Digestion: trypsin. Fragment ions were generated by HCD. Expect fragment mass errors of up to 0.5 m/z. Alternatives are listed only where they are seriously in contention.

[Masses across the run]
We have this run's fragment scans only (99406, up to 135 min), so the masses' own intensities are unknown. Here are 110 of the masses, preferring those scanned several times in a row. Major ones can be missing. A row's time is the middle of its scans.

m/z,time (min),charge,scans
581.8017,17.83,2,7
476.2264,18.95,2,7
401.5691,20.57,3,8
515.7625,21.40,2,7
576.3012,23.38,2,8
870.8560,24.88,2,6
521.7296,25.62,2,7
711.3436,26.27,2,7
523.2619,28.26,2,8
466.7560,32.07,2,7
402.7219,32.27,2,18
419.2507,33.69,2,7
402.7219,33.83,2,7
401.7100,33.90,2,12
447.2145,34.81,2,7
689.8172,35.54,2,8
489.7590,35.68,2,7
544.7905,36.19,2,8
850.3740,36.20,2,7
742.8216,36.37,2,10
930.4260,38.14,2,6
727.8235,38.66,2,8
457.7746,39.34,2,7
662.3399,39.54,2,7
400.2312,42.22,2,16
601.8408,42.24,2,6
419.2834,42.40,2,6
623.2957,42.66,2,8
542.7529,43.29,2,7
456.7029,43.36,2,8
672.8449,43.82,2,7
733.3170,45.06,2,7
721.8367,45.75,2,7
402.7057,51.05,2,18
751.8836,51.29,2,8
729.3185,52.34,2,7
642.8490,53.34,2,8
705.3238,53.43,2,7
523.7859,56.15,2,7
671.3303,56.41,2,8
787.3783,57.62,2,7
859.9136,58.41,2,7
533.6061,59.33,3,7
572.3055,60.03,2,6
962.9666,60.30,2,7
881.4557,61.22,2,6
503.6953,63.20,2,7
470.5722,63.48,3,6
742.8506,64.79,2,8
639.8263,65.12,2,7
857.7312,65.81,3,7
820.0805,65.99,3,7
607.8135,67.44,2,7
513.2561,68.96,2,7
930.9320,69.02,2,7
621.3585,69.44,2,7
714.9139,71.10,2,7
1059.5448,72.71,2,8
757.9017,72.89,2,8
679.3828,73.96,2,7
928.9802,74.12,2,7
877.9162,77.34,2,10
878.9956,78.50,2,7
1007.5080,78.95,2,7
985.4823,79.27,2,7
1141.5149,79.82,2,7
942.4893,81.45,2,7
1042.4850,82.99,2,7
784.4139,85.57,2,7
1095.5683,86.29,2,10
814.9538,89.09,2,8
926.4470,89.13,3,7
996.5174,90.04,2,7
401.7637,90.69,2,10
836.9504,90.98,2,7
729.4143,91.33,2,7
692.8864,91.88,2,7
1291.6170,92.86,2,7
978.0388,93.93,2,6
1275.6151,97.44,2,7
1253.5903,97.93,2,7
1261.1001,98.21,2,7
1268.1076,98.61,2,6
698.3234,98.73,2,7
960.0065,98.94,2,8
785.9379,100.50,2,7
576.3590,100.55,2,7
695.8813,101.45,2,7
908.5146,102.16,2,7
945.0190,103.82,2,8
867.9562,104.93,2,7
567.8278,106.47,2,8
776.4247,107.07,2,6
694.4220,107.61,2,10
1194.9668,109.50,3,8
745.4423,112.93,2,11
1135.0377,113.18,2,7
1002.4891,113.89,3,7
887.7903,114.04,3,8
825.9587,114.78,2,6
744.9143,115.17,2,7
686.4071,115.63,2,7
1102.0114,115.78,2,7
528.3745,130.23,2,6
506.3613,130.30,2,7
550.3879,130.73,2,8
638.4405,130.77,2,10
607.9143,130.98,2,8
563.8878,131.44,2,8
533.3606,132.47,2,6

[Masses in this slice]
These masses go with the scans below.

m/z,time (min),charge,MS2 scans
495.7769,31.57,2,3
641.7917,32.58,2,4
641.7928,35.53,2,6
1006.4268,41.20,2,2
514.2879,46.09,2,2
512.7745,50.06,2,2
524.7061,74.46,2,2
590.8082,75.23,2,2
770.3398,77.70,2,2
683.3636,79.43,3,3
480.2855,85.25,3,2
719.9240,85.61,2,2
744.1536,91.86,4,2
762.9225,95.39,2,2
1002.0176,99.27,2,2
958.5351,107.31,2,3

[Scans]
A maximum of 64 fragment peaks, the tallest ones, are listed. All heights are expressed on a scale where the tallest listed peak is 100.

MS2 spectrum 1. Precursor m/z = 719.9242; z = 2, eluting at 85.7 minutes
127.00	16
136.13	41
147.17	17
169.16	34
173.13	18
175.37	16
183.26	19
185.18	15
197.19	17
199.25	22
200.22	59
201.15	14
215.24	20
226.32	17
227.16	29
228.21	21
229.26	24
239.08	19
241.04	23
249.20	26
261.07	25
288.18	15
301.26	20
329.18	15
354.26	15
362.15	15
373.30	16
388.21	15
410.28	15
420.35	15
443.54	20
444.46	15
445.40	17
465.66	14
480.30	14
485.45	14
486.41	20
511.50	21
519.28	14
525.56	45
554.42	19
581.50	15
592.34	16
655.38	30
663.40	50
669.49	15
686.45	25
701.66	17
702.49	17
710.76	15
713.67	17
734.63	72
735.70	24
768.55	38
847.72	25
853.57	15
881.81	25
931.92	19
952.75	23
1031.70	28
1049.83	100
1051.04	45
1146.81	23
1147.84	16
First choice: LLYPALLTHIER
Chance of being right: 0.99
Assignments:
* 175.37 = y1+
* 554.42 = y4+
* 655.38 = y5+
* 768.55 = y6+
* 881.81 = y7+
* 952.75 = y8+
* 1049.83 = y9+
* 525.56 = y9++
* 663.40 = y11++
* 227.16 = b2+
* 1031.70 = y9-H2O+
* 199.25 = a2+
* 136.13 = imm Y

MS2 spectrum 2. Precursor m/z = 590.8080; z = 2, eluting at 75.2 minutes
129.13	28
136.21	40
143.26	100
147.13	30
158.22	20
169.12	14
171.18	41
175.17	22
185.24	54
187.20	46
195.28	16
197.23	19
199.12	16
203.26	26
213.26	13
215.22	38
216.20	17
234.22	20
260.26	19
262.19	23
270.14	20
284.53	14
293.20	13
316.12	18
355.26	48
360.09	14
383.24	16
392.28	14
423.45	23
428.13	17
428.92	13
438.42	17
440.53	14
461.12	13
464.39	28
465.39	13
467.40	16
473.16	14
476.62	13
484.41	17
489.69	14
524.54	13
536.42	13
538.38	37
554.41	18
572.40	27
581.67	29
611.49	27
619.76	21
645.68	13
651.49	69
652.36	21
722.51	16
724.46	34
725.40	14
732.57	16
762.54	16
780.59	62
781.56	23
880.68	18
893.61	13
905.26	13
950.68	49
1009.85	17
First choice: ETGLELDYLK
Chance of being right: 0.99
Assignments:
* 147.13 = y1+
* 423.45 = y3+
* 538.38 = y4+
* 651.49 = y5+
* 780.59 = y6+
* 893.61 = y7+
* 950.68 = y8+
* 762.54 = y6-H2O+
* 213.26 = b2-H2O+
* 270.14 = b3-H2O+
* 383.24 = b4-H2O+
* 203.26 = a2+
* 260.26 = a3+ or y2+
* 136.21 = imm Y
* 652.36 = y5+ M+1
* 781.56 = y6+ M+1

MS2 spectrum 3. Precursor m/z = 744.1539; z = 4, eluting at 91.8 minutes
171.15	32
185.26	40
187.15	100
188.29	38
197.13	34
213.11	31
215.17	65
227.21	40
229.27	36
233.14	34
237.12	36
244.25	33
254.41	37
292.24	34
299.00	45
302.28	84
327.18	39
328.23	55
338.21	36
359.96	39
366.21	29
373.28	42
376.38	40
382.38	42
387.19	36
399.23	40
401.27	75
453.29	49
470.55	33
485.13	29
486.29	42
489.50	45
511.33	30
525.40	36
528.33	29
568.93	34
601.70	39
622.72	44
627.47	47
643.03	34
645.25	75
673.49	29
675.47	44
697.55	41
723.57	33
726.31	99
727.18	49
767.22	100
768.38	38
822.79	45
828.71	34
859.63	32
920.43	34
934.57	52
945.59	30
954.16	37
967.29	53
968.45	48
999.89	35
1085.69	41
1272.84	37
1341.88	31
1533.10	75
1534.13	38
First choice: LTGDETVKPVPGFVPYVEGQALFQRPK isolated at M+1
Chance of being right: 0.90
Assignments:
* 244.25 = y2+
* 528.33 = y4+
* 675.47 = y5+
* 859.63 = y7+
* 1272.84 = y11+
* 767.22 = y13++
* 967.29 = y17++
* 645.25 = y17+++
* 920.43 = y25+++
* 954.16 = y26+++
* 215.17 = b2+
* 387.19 = b4+
* 1341.88 = b13+
* 382.38 = y3-H2O+
* 187.15 = a2+

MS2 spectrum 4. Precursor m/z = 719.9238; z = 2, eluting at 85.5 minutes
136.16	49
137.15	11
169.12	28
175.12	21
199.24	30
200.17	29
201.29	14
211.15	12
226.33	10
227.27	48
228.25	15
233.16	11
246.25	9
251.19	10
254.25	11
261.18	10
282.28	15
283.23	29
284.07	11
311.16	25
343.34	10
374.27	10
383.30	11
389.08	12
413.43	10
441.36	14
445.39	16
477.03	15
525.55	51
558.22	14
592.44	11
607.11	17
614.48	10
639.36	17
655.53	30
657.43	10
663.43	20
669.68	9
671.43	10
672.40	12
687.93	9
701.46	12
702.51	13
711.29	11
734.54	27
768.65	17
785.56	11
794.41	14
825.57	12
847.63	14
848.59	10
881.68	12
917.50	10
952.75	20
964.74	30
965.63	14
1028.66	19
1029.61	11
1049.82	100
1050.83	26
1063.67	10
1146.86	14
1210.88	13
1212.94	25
Same precursor as scan 1 and at about the same time. The peaks in common include that scan's b2+, y1+, y5+, y6+, y7+, y8+, y9+ and y9++.
First choice: LLYPALLTHIER
Chance of being right: 0.99
Assignments:
* 175.12 = y1+
* 655.53 = y5+
* 768.65 = y6+
* 881.68 = y7+
* 952.75 = y8+
* 477.03 = y8++
* 1049.82 = y9+
* 525.55 = y9++
* 1212.94 = y10+
* 607.11 = y10++
* 227.27 = b2+
* 671.43 = b6+
* 199.24 = a2+
* 711.29 = prec-H2O++
* 136.16 = imm Y
* 1050.83 = y9+ M+1

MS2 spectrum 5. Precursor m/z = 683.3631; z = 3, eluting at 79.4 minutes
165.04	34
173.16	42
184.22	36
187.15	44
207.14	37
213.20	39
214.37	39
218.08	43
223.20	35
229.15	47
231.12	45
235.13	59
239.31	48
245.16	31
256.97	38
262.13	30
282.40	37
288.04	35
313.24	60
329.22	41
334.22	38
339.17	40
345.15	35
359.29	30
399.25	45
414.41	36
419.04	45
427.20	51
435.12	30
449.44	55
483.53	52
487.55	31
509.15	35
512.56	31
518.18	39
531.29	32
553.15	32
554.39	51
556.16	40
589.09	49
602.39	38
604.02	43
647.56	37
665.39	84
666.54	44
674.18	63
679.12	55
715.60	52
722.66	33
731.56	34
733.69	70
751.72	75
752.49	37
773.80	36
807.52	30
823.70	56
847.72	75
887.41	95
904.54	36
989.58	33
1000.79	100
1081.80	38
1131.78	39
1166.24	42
First choice: unidentified

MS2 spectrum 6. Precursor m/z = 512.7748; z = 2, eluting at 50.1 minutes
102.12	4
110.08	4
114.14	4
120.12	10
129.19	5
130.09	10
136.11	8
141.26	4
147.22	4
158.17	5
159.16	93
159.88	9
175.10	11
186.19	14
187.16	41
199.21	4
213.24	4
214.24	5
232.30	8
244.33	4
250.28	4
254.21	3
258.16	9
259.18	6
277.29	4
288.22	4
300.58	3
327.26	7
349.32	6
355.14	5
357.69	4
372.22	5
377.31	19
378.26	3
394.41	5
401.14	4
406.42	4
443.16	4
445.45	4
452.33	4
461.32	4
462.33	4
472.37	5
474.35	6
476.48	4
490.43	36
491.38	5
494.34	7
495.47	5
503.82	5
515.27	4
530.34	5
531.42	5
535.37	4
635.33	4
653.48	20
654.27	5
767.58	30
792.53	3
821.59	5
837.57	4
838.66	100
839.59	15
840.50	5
First choice: SVANYLTTR
Chance of being right: 0.99
Assignments:
* 175.10 = y1+
* 377.31 = y3+
* 490.43 = y4+
* 653.48 = y5+
* 767.58 = y6+
* 838.66 = y7+
* 187.16 = b2+
* 258.16 = b3+
* 372.22 = b4+
* 535.37 = b5+
* 158.17 = y1-NH3+
* 472.37 = y4-H2O+
* 821.59 = y7-NH3+
* 159.16 = a2+
* 136.11 = imm Y
* 378.26 = y3+ M+1
* 491.38 = y4+ M+1
* 839.59 = y7+ M+1

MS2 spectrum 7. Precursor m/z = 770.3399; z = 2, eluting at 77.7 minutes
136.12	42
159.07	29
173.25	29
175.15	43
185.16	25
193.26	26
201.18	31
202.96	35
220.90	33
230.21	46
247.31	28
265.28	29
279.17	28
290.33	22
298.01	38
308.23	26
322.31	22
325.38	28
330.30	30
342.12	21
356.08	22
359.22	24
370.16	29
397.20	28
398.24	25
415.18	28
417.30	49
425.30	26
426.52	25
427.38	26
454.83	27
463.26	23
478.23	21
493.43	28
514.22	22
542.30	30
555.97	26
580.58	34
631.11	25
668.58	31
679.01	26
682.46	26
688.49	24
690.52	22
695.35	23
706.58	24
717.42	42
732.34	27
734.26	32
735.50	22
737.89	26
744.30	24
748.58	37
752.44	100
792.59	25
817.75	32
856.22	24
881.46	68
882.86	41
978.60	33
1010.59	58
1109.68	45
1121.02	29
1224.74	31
First choice: DSLDVEWDYGGQR
Chance of being right: 0.99
Assignments:
* 417.30 = y4+
* 580.58 = y5+
* 695.35 = y6+
* 881.46 = y7+
* 1010.59 = y8+
* 1109.68 = y9+
* 1224.74 = y10+
* 202.96 = b2+
* 185.16 = b2-H2O+
* 175.15 = y1+ or a2+
* 136.12 = imm Y
* 159.07 = imm W

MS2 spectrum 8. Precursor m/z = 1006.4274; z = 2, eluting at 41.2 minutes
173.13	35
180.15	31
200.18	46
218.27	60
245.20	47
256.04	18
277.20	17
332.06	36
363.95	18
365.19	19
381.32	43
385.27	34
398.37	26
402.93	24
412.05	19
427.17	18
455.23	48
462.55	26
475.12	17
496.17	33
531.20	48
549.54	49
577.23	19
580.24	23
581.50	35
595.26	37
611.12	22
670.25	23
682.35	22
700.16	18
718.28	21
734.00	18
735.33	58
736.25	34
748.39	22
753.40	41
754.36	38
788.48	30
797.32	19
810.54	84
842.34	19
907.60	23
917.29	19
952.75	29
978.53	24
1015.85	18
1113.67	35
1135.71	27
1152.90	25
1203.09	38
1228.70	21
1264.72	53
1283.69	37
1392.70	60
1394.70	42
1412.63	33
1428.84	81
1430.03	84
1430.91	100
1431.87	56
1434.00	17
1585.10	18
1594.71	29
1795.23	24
First choice: GGHEDVSAGPVEEQSDEAQA
Chance of being right: 0.99
Assignments:
* 218.27 = y2+
* 748.39 = y7+
* 381.32 = b4+
* 496.17 = b5+
* 595.26 = b6+
* 682.35 = b7+
* 753.40 = b8+
* 810.54 = b9+
* 907.60 = b10+
* 1135.71 = b12+
* 1264.72 = b13+
* 1392.70 = b14+
* 1594.71 = b16+
* 200.18 = y2-H2O+
* 577.23 = b6-H2O+

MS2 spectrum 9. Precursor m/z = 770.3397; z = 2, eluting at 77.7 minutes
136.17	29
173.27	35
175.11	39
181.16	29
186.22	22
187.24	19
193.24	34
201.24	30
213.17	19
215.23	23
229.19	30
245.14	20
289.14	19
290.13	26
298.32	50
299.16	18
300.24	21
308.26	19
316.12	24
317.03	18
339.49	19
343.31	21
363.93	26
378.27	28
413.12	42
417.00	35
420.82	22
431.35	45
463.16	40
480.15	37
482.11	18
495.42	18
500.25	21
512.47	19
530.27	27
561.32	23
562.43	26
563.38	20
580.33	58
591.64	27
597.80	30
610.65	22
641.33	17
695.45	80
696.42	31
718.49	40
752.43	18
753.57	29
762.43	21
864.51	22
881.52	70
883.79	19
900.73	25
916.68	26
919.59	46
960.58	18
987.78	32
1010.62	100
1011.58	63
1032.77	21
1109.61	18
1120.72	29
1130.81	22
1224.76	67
Same precursor as scan 7 and at about the same time. Shared peaks include that scan's y5+, y6+, y7+, y8+, y9+ and y10+.
First choice: DSLDVEWDYGGQR
Chance of being right: 0.99
Assignments:
* 580.33 = y5+
* 695.45 = y6+
* 881.52 = y7+
* 1010.62 = y8+
* 1109.61 = y9+
* 1224.76 = y10+
* 316.12 = b3+
* 431.35 = b4+
* 530.27 = b5+
* 960.58 = b8+
* 343.31 = y3-NH3+
* 562.43 = y5-H2O+
* 864.51 = y7-NH3+
* 298.32 = b3-H2O+
* 512.47 = b5-H2O+
* 641.33 = b6-H2O+
* 175.11 = y1+ or a2+
* 136.17 = imm Y
* 696.42 = y6+ M+1
* 1011.58 = y8+ M+1

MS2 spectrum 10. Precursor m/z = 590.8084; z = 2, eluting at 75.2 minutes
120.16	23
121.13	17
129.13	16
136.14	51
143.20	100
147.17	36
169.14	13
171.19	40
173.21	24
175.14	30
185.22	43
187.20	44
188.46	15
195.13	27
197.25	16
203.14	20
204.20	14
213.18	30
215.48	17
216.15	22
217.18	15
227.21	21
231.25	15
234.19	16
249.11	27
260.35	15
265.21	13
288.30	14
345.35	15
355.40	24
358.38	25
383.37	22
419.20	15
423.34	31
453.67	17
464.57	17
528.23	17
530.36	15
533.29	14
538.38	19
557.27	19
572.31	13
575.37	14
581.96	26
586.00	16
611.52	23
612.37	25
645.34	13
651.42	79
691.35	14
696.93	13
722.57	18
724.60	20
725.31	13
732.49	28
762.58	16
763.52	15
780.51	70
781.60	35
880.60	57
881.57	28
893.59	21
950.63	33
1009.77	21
Same precursor as scan 2 and at about the same time. Recurring here: that scan's y1+, y3+, y4+, y5+, y6+, y7+ and y8+.
First choice: ETGLELDYLK
Chance of being right: 0.99
Assignments:
* 147.17 = y1+
* 260.35 = y2+
* 423.34 = y3+
* 538.38 = y4+
* 651.42 = y5+
* 780.51 = y6+
* 893.59 = y7+
* 950.63 = y8+
* 231.25 = b2+
* 288.30 = b3+
* 530.36 = b5+
* 129.13 = y1-H2O+
* 213.18 = b2-H2O+
* 203.14 = a2+
* 581.96 = prec-H2O++
* 136.14 = imm Y
* 781.60 = y6+ M+1

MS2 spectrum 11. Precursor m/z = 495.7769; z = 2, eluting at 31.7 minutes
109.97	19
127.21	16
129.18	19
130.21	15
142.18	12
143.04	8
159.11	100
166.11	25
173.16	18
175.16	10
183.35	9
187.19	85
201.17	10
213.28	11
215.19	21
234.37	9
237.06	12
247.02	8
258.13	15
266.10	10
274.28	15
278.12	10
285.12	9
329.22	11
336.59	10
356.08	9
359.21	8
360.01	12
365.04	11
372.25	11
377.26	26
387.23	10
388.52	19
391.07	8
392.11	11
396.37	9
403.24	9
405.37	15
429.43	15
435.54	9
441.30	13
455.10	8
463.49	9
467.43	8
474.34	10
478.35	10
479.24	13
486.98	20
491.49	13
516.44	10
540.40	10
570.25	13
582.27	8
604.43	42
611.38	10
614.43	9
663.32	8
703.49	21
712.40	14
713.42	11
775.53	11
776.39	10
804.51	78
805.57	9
First choice: SVTVLNTEK
Chance of being right: 0.99
Assignments:
* 377.26 = y3+
* 604.43 = y5+
* 703.49 = y6+
* 804.51 = y7+
* 187.19 = b2+
* 387.23 = b4+
* 614.43 = b6+
* 129.18 = y1-H2O+
* 159.11 = a2+
* 486.98 = prec-H2O++
* 805.57 = y7+ M+1

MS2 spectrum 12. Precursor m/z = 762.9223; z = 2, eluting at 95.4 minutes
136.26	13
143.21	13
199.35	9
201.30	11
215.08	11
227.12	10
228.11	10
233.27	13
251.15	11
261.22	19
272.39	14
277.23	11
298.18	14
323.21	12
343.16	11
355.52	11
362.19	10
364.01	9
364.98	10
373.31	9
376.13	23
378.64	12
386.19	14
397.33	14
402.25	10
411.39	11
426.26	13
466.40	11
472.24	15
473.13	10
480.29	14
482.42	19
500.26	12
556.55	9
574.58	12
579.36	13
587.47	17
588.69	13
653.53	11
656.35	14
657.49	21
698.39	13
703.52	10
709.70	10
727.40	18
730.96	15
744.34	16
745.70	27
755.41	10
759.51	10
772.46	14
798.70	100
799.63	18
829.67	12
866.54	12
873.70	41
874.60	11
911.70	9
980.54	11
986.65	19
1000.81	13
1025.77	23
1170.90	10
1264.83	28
First choice: GTIDLNLPLADNLR
Chance of being right: 0.90
Assignments:
* 402.25 = y3+
* 798.70 = y7+
* 911.70 = y8+
* 1025.77 = y9+
* 272.39 = b3+
* 500.26 = b5+
* 727.40 = b7+
* 482.42 = b5-H2O+
* 709.70 = b7-H2O+
* 799.63 = y7+ M+1

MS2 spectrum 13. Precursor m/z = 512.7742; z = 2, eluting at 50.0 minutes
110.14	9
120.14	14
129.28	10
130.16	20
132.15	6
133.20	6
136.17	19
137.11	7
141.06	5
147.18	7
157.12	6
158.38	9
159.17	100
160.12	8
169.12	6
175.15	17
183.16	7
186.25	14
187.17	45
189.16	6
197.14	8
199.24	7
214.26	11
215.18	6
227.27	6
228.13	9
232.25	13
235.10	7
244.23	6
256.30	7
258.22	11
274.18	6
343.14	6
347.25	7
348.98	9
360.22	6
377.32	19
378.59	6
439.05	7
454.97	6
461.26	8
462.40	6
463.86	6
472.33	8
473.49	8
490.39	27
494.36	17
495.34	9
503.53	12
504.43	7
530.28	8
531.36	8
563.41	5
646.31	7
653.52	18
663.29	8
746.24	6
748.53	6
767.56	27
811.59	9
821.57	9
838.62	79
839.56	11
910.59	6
The same precursor as scan 6 and at about the same time. Shared peaks include that scan's b2+, b3+, y1+, y3+, y4+, y5+, y6+ and y7+.
First choice: SVANYLTTR
Chance of being right: 0.99
Assignments:
* 175.15 = y1+
* 377.32 = y3+
* 490.39 = y4+
* 653.52 = y5+
* 767.56 = y6+
* 838.62 = y7+
* 187.17 = b2+
* 258.22 = b3+
* 157.12 = y1-H2O+
* 360.22 = y3-NH3+
* 472.33 = y4-H2O+
* 821.57 = y7-NH3+
* 169.12 = b2-H2O+
* 159.17 = a2+
* 136.17 = imm Y
* 839.56 = y7+ M+1

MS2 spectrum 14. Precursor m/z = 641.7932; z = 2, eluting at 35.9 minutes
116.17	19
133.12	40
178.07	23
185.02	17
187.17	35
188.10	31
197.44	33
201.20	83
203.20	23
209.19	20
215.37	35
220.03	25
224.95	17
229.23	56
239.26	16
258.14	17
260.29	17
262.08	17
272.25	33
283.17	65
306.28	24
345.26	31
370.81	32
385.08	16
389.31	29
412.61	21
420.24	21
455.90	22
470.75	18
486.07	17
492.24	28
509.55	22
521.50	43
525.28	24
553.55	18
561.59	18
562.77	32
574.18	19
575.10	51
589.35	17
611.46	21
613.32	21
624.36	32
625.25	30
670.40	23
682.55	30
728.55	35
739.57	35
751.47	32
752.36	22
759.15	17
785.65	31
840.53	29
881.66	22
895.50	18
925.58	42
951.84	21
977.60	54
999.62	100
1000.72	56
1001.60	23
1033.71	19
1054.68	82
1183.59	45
First choice: VEEGEGYVSADK
Chance of being right: 0.99
Assignments:
* 420.24 = y4+
* 682.55 = y6+
* 739.57 = y7+
* 925.58 = y9+
* 1054.68 = y10+
* 1183.59 = y11+
* 229.23 = b2+
* 201.20 = a2+

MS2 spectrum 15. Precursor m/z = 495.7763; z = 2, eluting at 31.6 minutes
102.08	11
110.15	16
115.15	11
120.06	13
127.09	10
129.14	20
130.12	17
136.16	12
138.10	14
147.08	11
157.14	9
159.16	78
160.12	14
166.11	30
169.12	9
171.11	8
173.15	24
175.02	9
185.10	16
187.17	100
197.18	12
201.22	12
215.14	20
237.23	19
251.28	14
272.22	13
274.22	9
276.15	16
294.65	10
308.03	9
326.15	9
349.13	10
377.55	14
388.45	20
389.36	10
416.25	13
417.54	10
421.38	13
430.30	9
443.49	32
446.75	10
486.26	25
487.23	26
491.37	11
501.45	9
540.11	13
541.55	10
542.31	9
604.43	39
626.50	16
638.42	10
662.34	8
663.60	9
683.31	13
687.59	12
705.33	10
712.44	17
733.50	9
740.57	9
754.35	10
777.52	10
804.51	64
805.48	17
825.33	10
The same precursor as scan 11 and at about the same time. Recurring here: that scan's b2+, y5+ and y7+.
First choice: SVTVLNTEK
Chance of being right: 0.98
Assignments:
* 147.08 = y1+
* 276.15 = y2+
* 491.37 = y4+
* 604.43 = y5+
* 804.51 = y7+
* 187.17 = b2+
* 129.14 = y1-H2O+
* 443.49 = y8-H2O++
* 169.12 = b2-H2O+
* 159.16 = a2+
* 805.48 = y7+ M+1

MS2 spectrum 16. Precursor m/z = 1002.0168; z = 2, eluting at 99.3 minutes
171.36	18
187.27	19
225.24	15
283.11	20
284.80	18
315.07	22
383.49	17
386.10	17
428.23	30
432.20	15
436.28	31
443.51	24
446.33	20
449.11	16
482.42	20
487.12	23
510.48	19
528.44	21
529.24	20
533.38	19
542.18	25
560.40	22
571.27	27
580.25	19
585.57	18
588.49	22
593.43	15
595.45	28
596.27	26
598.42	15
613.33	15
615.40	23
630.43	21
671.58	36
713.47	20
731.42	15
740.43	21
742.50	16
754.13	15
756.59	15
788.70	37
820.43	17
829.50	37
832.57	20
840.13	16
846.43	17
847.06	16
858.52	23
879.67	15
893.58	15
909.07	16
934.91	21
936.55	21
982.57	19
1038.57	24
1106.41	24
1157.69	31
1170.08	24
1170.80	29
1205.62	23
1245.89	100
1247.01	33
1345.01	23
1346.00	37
First choice: VVGAC[Carbamidomethyl]TAVPLVAEDADFLR
Chance of being right: 0.90
Assignments:
* 936.55 = y8+
* 1245.89 = y11+
* 1345.01 = y12+
* 588.49 = b6+
* 533.38 = y4-NH3+
* 740.43 = b8-H2O+
* 171.36 = a2+
* 560.40 = a6+
* 1247.01 = y11+ M+1

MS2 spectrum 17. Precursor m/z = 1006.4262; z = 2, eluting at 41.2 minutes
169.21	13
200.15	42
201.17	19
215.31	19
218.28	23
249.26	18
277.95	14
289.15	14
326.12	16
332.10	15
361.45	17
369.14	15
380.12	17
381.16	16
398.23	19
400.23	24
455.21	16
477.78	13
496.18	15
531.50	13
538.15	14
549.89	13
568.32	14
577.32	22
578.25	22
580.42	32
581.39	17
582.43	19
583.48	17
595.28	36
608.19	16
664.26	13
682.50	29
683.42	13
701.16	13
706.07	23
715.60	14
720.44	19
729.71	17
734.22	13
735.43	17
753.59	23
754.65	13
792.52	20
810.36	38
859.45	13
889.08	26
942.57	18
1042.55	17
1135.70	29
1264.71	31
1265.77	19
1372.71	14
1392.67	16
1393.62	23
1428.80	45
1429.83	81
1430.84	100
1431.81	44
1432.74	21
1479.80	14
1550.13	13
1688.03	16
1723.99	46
The same precursor as scan 8 and at about the same time. Shared peaks include that scan's b6+, b7+, b8+, b9+, b12+, b13+, b14+ and y2+.
First choice: GGHEDVSAGPVEEQSDEAQA
Chance of being right: 0.99
Assignments:
* 218.28 = y2+
* 289.15 = y3+
* 496.18 = b5+
* 595.28 = b6+
* 682.50 = b7+
* 753.59 = b8+
* 810.36 = b9+
* 1135.70 = b12+
* 1264.71 = b13+
* 1392.67 = b14+
* 1479.80 = b15+
* 1723.99 = b17+
* 200.15 = y2-H2O+
* 859.45 = y8-H2O+
* 577.32 = b6-H2O+
* 664.26 = b7-H2O+
* 735.43 = b8-H2O+
* 792.52 = b9-H2O+
* 683.42 = b7+ M+1
* 754.65 = b8+ M+1
* 1265.77 = b13+ M+1

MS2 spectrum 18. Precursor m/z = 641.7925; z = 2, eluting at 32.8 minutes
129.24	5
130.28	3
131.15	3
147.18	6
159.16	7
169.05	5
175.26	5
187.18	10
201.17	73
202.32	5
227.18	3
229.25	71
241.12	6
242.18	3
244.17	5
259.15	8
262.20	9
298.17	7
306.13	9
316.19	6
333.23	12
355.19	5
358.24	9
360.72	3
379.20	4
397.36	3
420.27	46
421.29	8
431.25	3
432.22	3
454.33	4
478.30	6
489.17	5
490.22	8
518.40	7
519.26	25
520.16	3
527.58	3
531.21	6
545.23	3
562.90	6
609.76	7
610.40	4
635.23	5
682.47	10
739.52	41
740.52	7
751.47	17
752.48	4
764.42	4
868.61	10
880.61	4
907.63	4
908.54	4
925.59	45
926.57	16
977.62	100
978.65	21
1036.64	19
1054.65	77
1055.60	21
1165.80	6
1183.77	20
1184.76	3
The same precursor as scan 14, but 3 min earlier. The peaks in common include that scan's b2+, y4+, y6+, y7+, y9+, y10+ and y11+.
First choice: VEEGEGYVSADK
Chance of being right: 0.99
Assignments:
* 147.18 = y1+
* 262.20 = y2+
* 333.23 = y3+
* 420.27 = y4+
* 519.26 = y5+
* 682.47 = y6+
* 739.52 = y7+
* 868.61 = y8+
* 925.59 = y9+
* 1054.65 = y10+
* 1183.77 = y11+
* 229.25 = b2+
* 358.24 = b3+
* 764.42 = b7+
* 129.24 = y1-H2O+
* 244.17 = y2-H2O+
* 316.19 = y3-NH3+
* 907.63 = y9-H2O+
* 908.54 = y9-NH3+
* 1036.64 = y10-H2O+
* 397.36 = b4-H2O+
* 201.17 = a2+
* 421.29 = y4+ M+1
* 520.16 = y5+ M+1
* 740.52 = y7+ M+1
* 926.57 = y9+ M+1
* 1055.60 = y10+ M+1
* 1184.76 = y11+ M+1

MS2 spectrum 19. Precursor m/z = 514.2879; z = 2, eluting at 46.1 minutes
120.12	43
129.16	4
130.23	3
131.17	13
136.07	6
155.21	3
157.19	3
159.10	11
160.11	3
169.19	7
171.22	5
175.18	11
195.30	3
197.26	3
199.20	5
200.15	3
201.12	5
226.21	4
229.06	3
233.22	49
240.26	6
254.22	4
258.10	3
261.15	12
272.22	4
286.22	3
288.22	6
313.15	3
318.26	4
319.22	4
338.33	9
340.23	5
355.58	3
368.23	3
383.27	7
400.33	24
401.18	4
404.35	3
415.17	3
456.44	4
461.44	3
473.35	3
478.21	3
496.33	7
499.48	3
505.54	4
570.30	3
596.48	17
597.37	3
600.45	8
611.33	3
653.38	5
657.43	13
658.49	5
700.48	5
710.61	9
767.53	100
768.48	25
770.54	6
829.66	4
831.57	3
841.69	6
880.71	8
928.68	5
First choice: FLGGGPVPQR
Chance of being right: 0.99
Assignments:
* 175.18 = y1+
* 400.33 = y3+
* 499.48 = y4+
* 596.48 = y5+
* 653.38 = y6+
* 710.61 = y7+
* 767.53 = y8+
* 880.71 = y9+
* 261.15 = b2+
* 318.26 = b3+
* 157.19 = y1-H2O+
* 286.22 = y2-NH3+
* 383.27 = y3-NH3+
* 233.22 = a2+
* 404.35 = a5+
* 600.45 = a7+
* 401.18 = y3+ M+1
* 597.37 = y5+ M+1
* 768.48 = y8+ M+1

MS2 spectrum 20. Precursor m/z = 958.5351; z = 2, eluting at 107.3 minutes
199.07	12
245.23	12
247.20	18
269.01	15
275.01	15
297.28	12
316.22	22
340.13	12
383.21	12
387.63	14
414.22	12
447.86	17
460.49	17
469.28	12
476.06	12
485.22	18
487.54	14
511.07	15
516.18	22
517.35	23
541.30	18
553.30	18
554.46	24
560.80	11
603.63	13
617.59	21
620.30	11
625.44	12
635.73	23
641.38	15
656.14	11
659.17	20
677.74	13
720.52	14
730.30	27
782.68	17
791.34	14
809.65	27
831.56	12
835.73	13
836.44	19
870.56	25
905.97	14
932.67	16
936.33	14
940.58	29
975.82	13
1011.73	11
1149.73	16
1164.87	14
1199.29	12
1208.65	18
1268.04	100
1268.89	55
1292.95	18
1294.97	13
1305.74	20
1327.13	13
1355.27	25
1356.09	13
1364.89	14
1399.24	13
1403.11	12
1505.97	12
First choice: VFPFASPLVNQVTIVER
Chance of being right: 0.90
Assignments:
* 617.59 = y5+
* 1268.04 = y11+
* 835.73 = y15++
* 247.20 = b2+
* 316.22 = a3+
* 940.58 = b9-H2O+ or y8-H2O+
* 1268.89 = y11+ M+1

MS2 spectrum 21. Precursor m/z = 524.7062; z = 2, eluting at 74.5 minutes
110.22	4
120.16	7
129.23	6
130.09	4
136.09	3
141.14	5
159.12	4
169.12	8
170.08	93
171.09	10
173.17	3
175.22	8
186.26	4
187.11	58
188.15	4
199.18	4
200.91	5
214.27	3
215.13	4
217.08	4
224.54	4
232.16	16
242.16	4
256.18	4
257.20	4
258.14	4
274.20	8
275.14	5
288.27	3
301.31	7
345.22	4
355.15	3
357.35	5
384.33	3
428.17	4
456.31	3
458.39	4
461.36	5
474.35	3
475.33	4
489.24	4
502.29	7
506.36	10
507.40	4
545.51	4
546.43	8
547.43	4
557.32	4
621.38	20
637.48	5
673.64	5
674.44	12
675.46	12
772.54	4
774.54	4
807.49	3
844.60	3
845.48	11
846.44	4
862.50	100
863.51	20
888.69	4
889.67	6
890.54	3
First choice: unknown

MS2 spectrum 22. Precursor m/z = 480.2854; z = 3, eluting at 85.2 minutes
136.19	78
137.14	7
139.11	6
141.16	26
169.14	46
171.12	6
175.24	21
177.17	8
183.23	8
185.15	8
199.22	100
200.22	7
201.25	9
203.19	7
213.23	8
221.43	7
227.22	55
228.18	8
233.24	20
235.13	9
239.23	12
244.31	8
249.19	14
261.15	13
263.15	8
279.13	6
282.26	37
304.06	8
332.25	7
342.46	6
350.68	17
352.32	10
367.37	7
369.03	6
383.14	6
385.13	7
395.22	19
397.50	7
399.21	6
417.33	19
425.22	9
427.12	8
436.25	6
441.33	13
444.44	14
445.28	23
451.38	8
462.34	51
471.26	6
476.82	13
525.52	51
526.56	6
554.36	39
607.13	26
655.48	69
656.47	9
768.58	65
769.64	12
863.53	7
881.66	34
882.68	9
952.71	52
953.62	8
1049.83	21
Same neutral mass as scan 1, at another charge and at about the same time. Recurring here: that scan's y1+, y4+, y5+, y6+, y7+, y8+, y9+ and y9++.
First choice: LLYPALLTHIER
Chance of being right: 0.99
Assignments:
* 175.24 = y1+
* 417.33 = y3+
* 554.36 = y4+
* 655.48 = y5+
* 768.58 = y6+
* 385.13 = y6++
* 881.66 = y7+
* 441.33 = y7++
* 952.71 = y8+
* 476.82 = y8++
* 1049.83 = y9+
* 525.52 = y9++
* 350.68 = y9+++
* 607.13 = y10++
* 227.22 = b2+
* 244.31 = b4++
* 199.22 = a2+
* 136.19 = imm Y
* 656.47 = y5+ M+1
* 769.64 = y6+ M+1
* 882.68 = y7+ M+1
* 953.62 = y8+ M+1

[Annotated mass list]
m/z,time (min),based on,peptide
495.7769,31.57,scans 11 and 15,SVTVLNTEK
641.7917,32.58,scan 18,VEEGEGYVSADK
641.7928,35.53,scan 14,VEEGEGYVSADK
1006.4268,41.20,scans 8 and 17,GGHEDVSAGPVEEQSDEAQA
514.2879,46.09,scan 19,FLGGGPVPQR
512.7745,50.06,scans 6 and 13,SVANYLTTR
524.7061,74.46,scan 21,no label
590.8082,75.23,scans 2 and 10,ETGLELDYLK
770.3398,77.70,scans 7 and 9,DSLDVEWDYGGQR
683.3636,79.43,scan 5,no label
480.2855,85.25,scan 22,LLYPALLTHIER
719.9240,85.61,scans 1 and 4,LLYPALLTHIER
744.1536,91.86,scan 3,LTGDETVKPVPGFVPYVEGQALFQRPK isolated at M+1
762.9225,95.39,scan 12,GTIDLNLPLADNLR
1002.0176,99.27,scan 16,VVGAC[Carbamidomethyl]TAVPLVAEDADFLR
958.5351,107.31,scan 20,VFPFASPLVNQVTIVER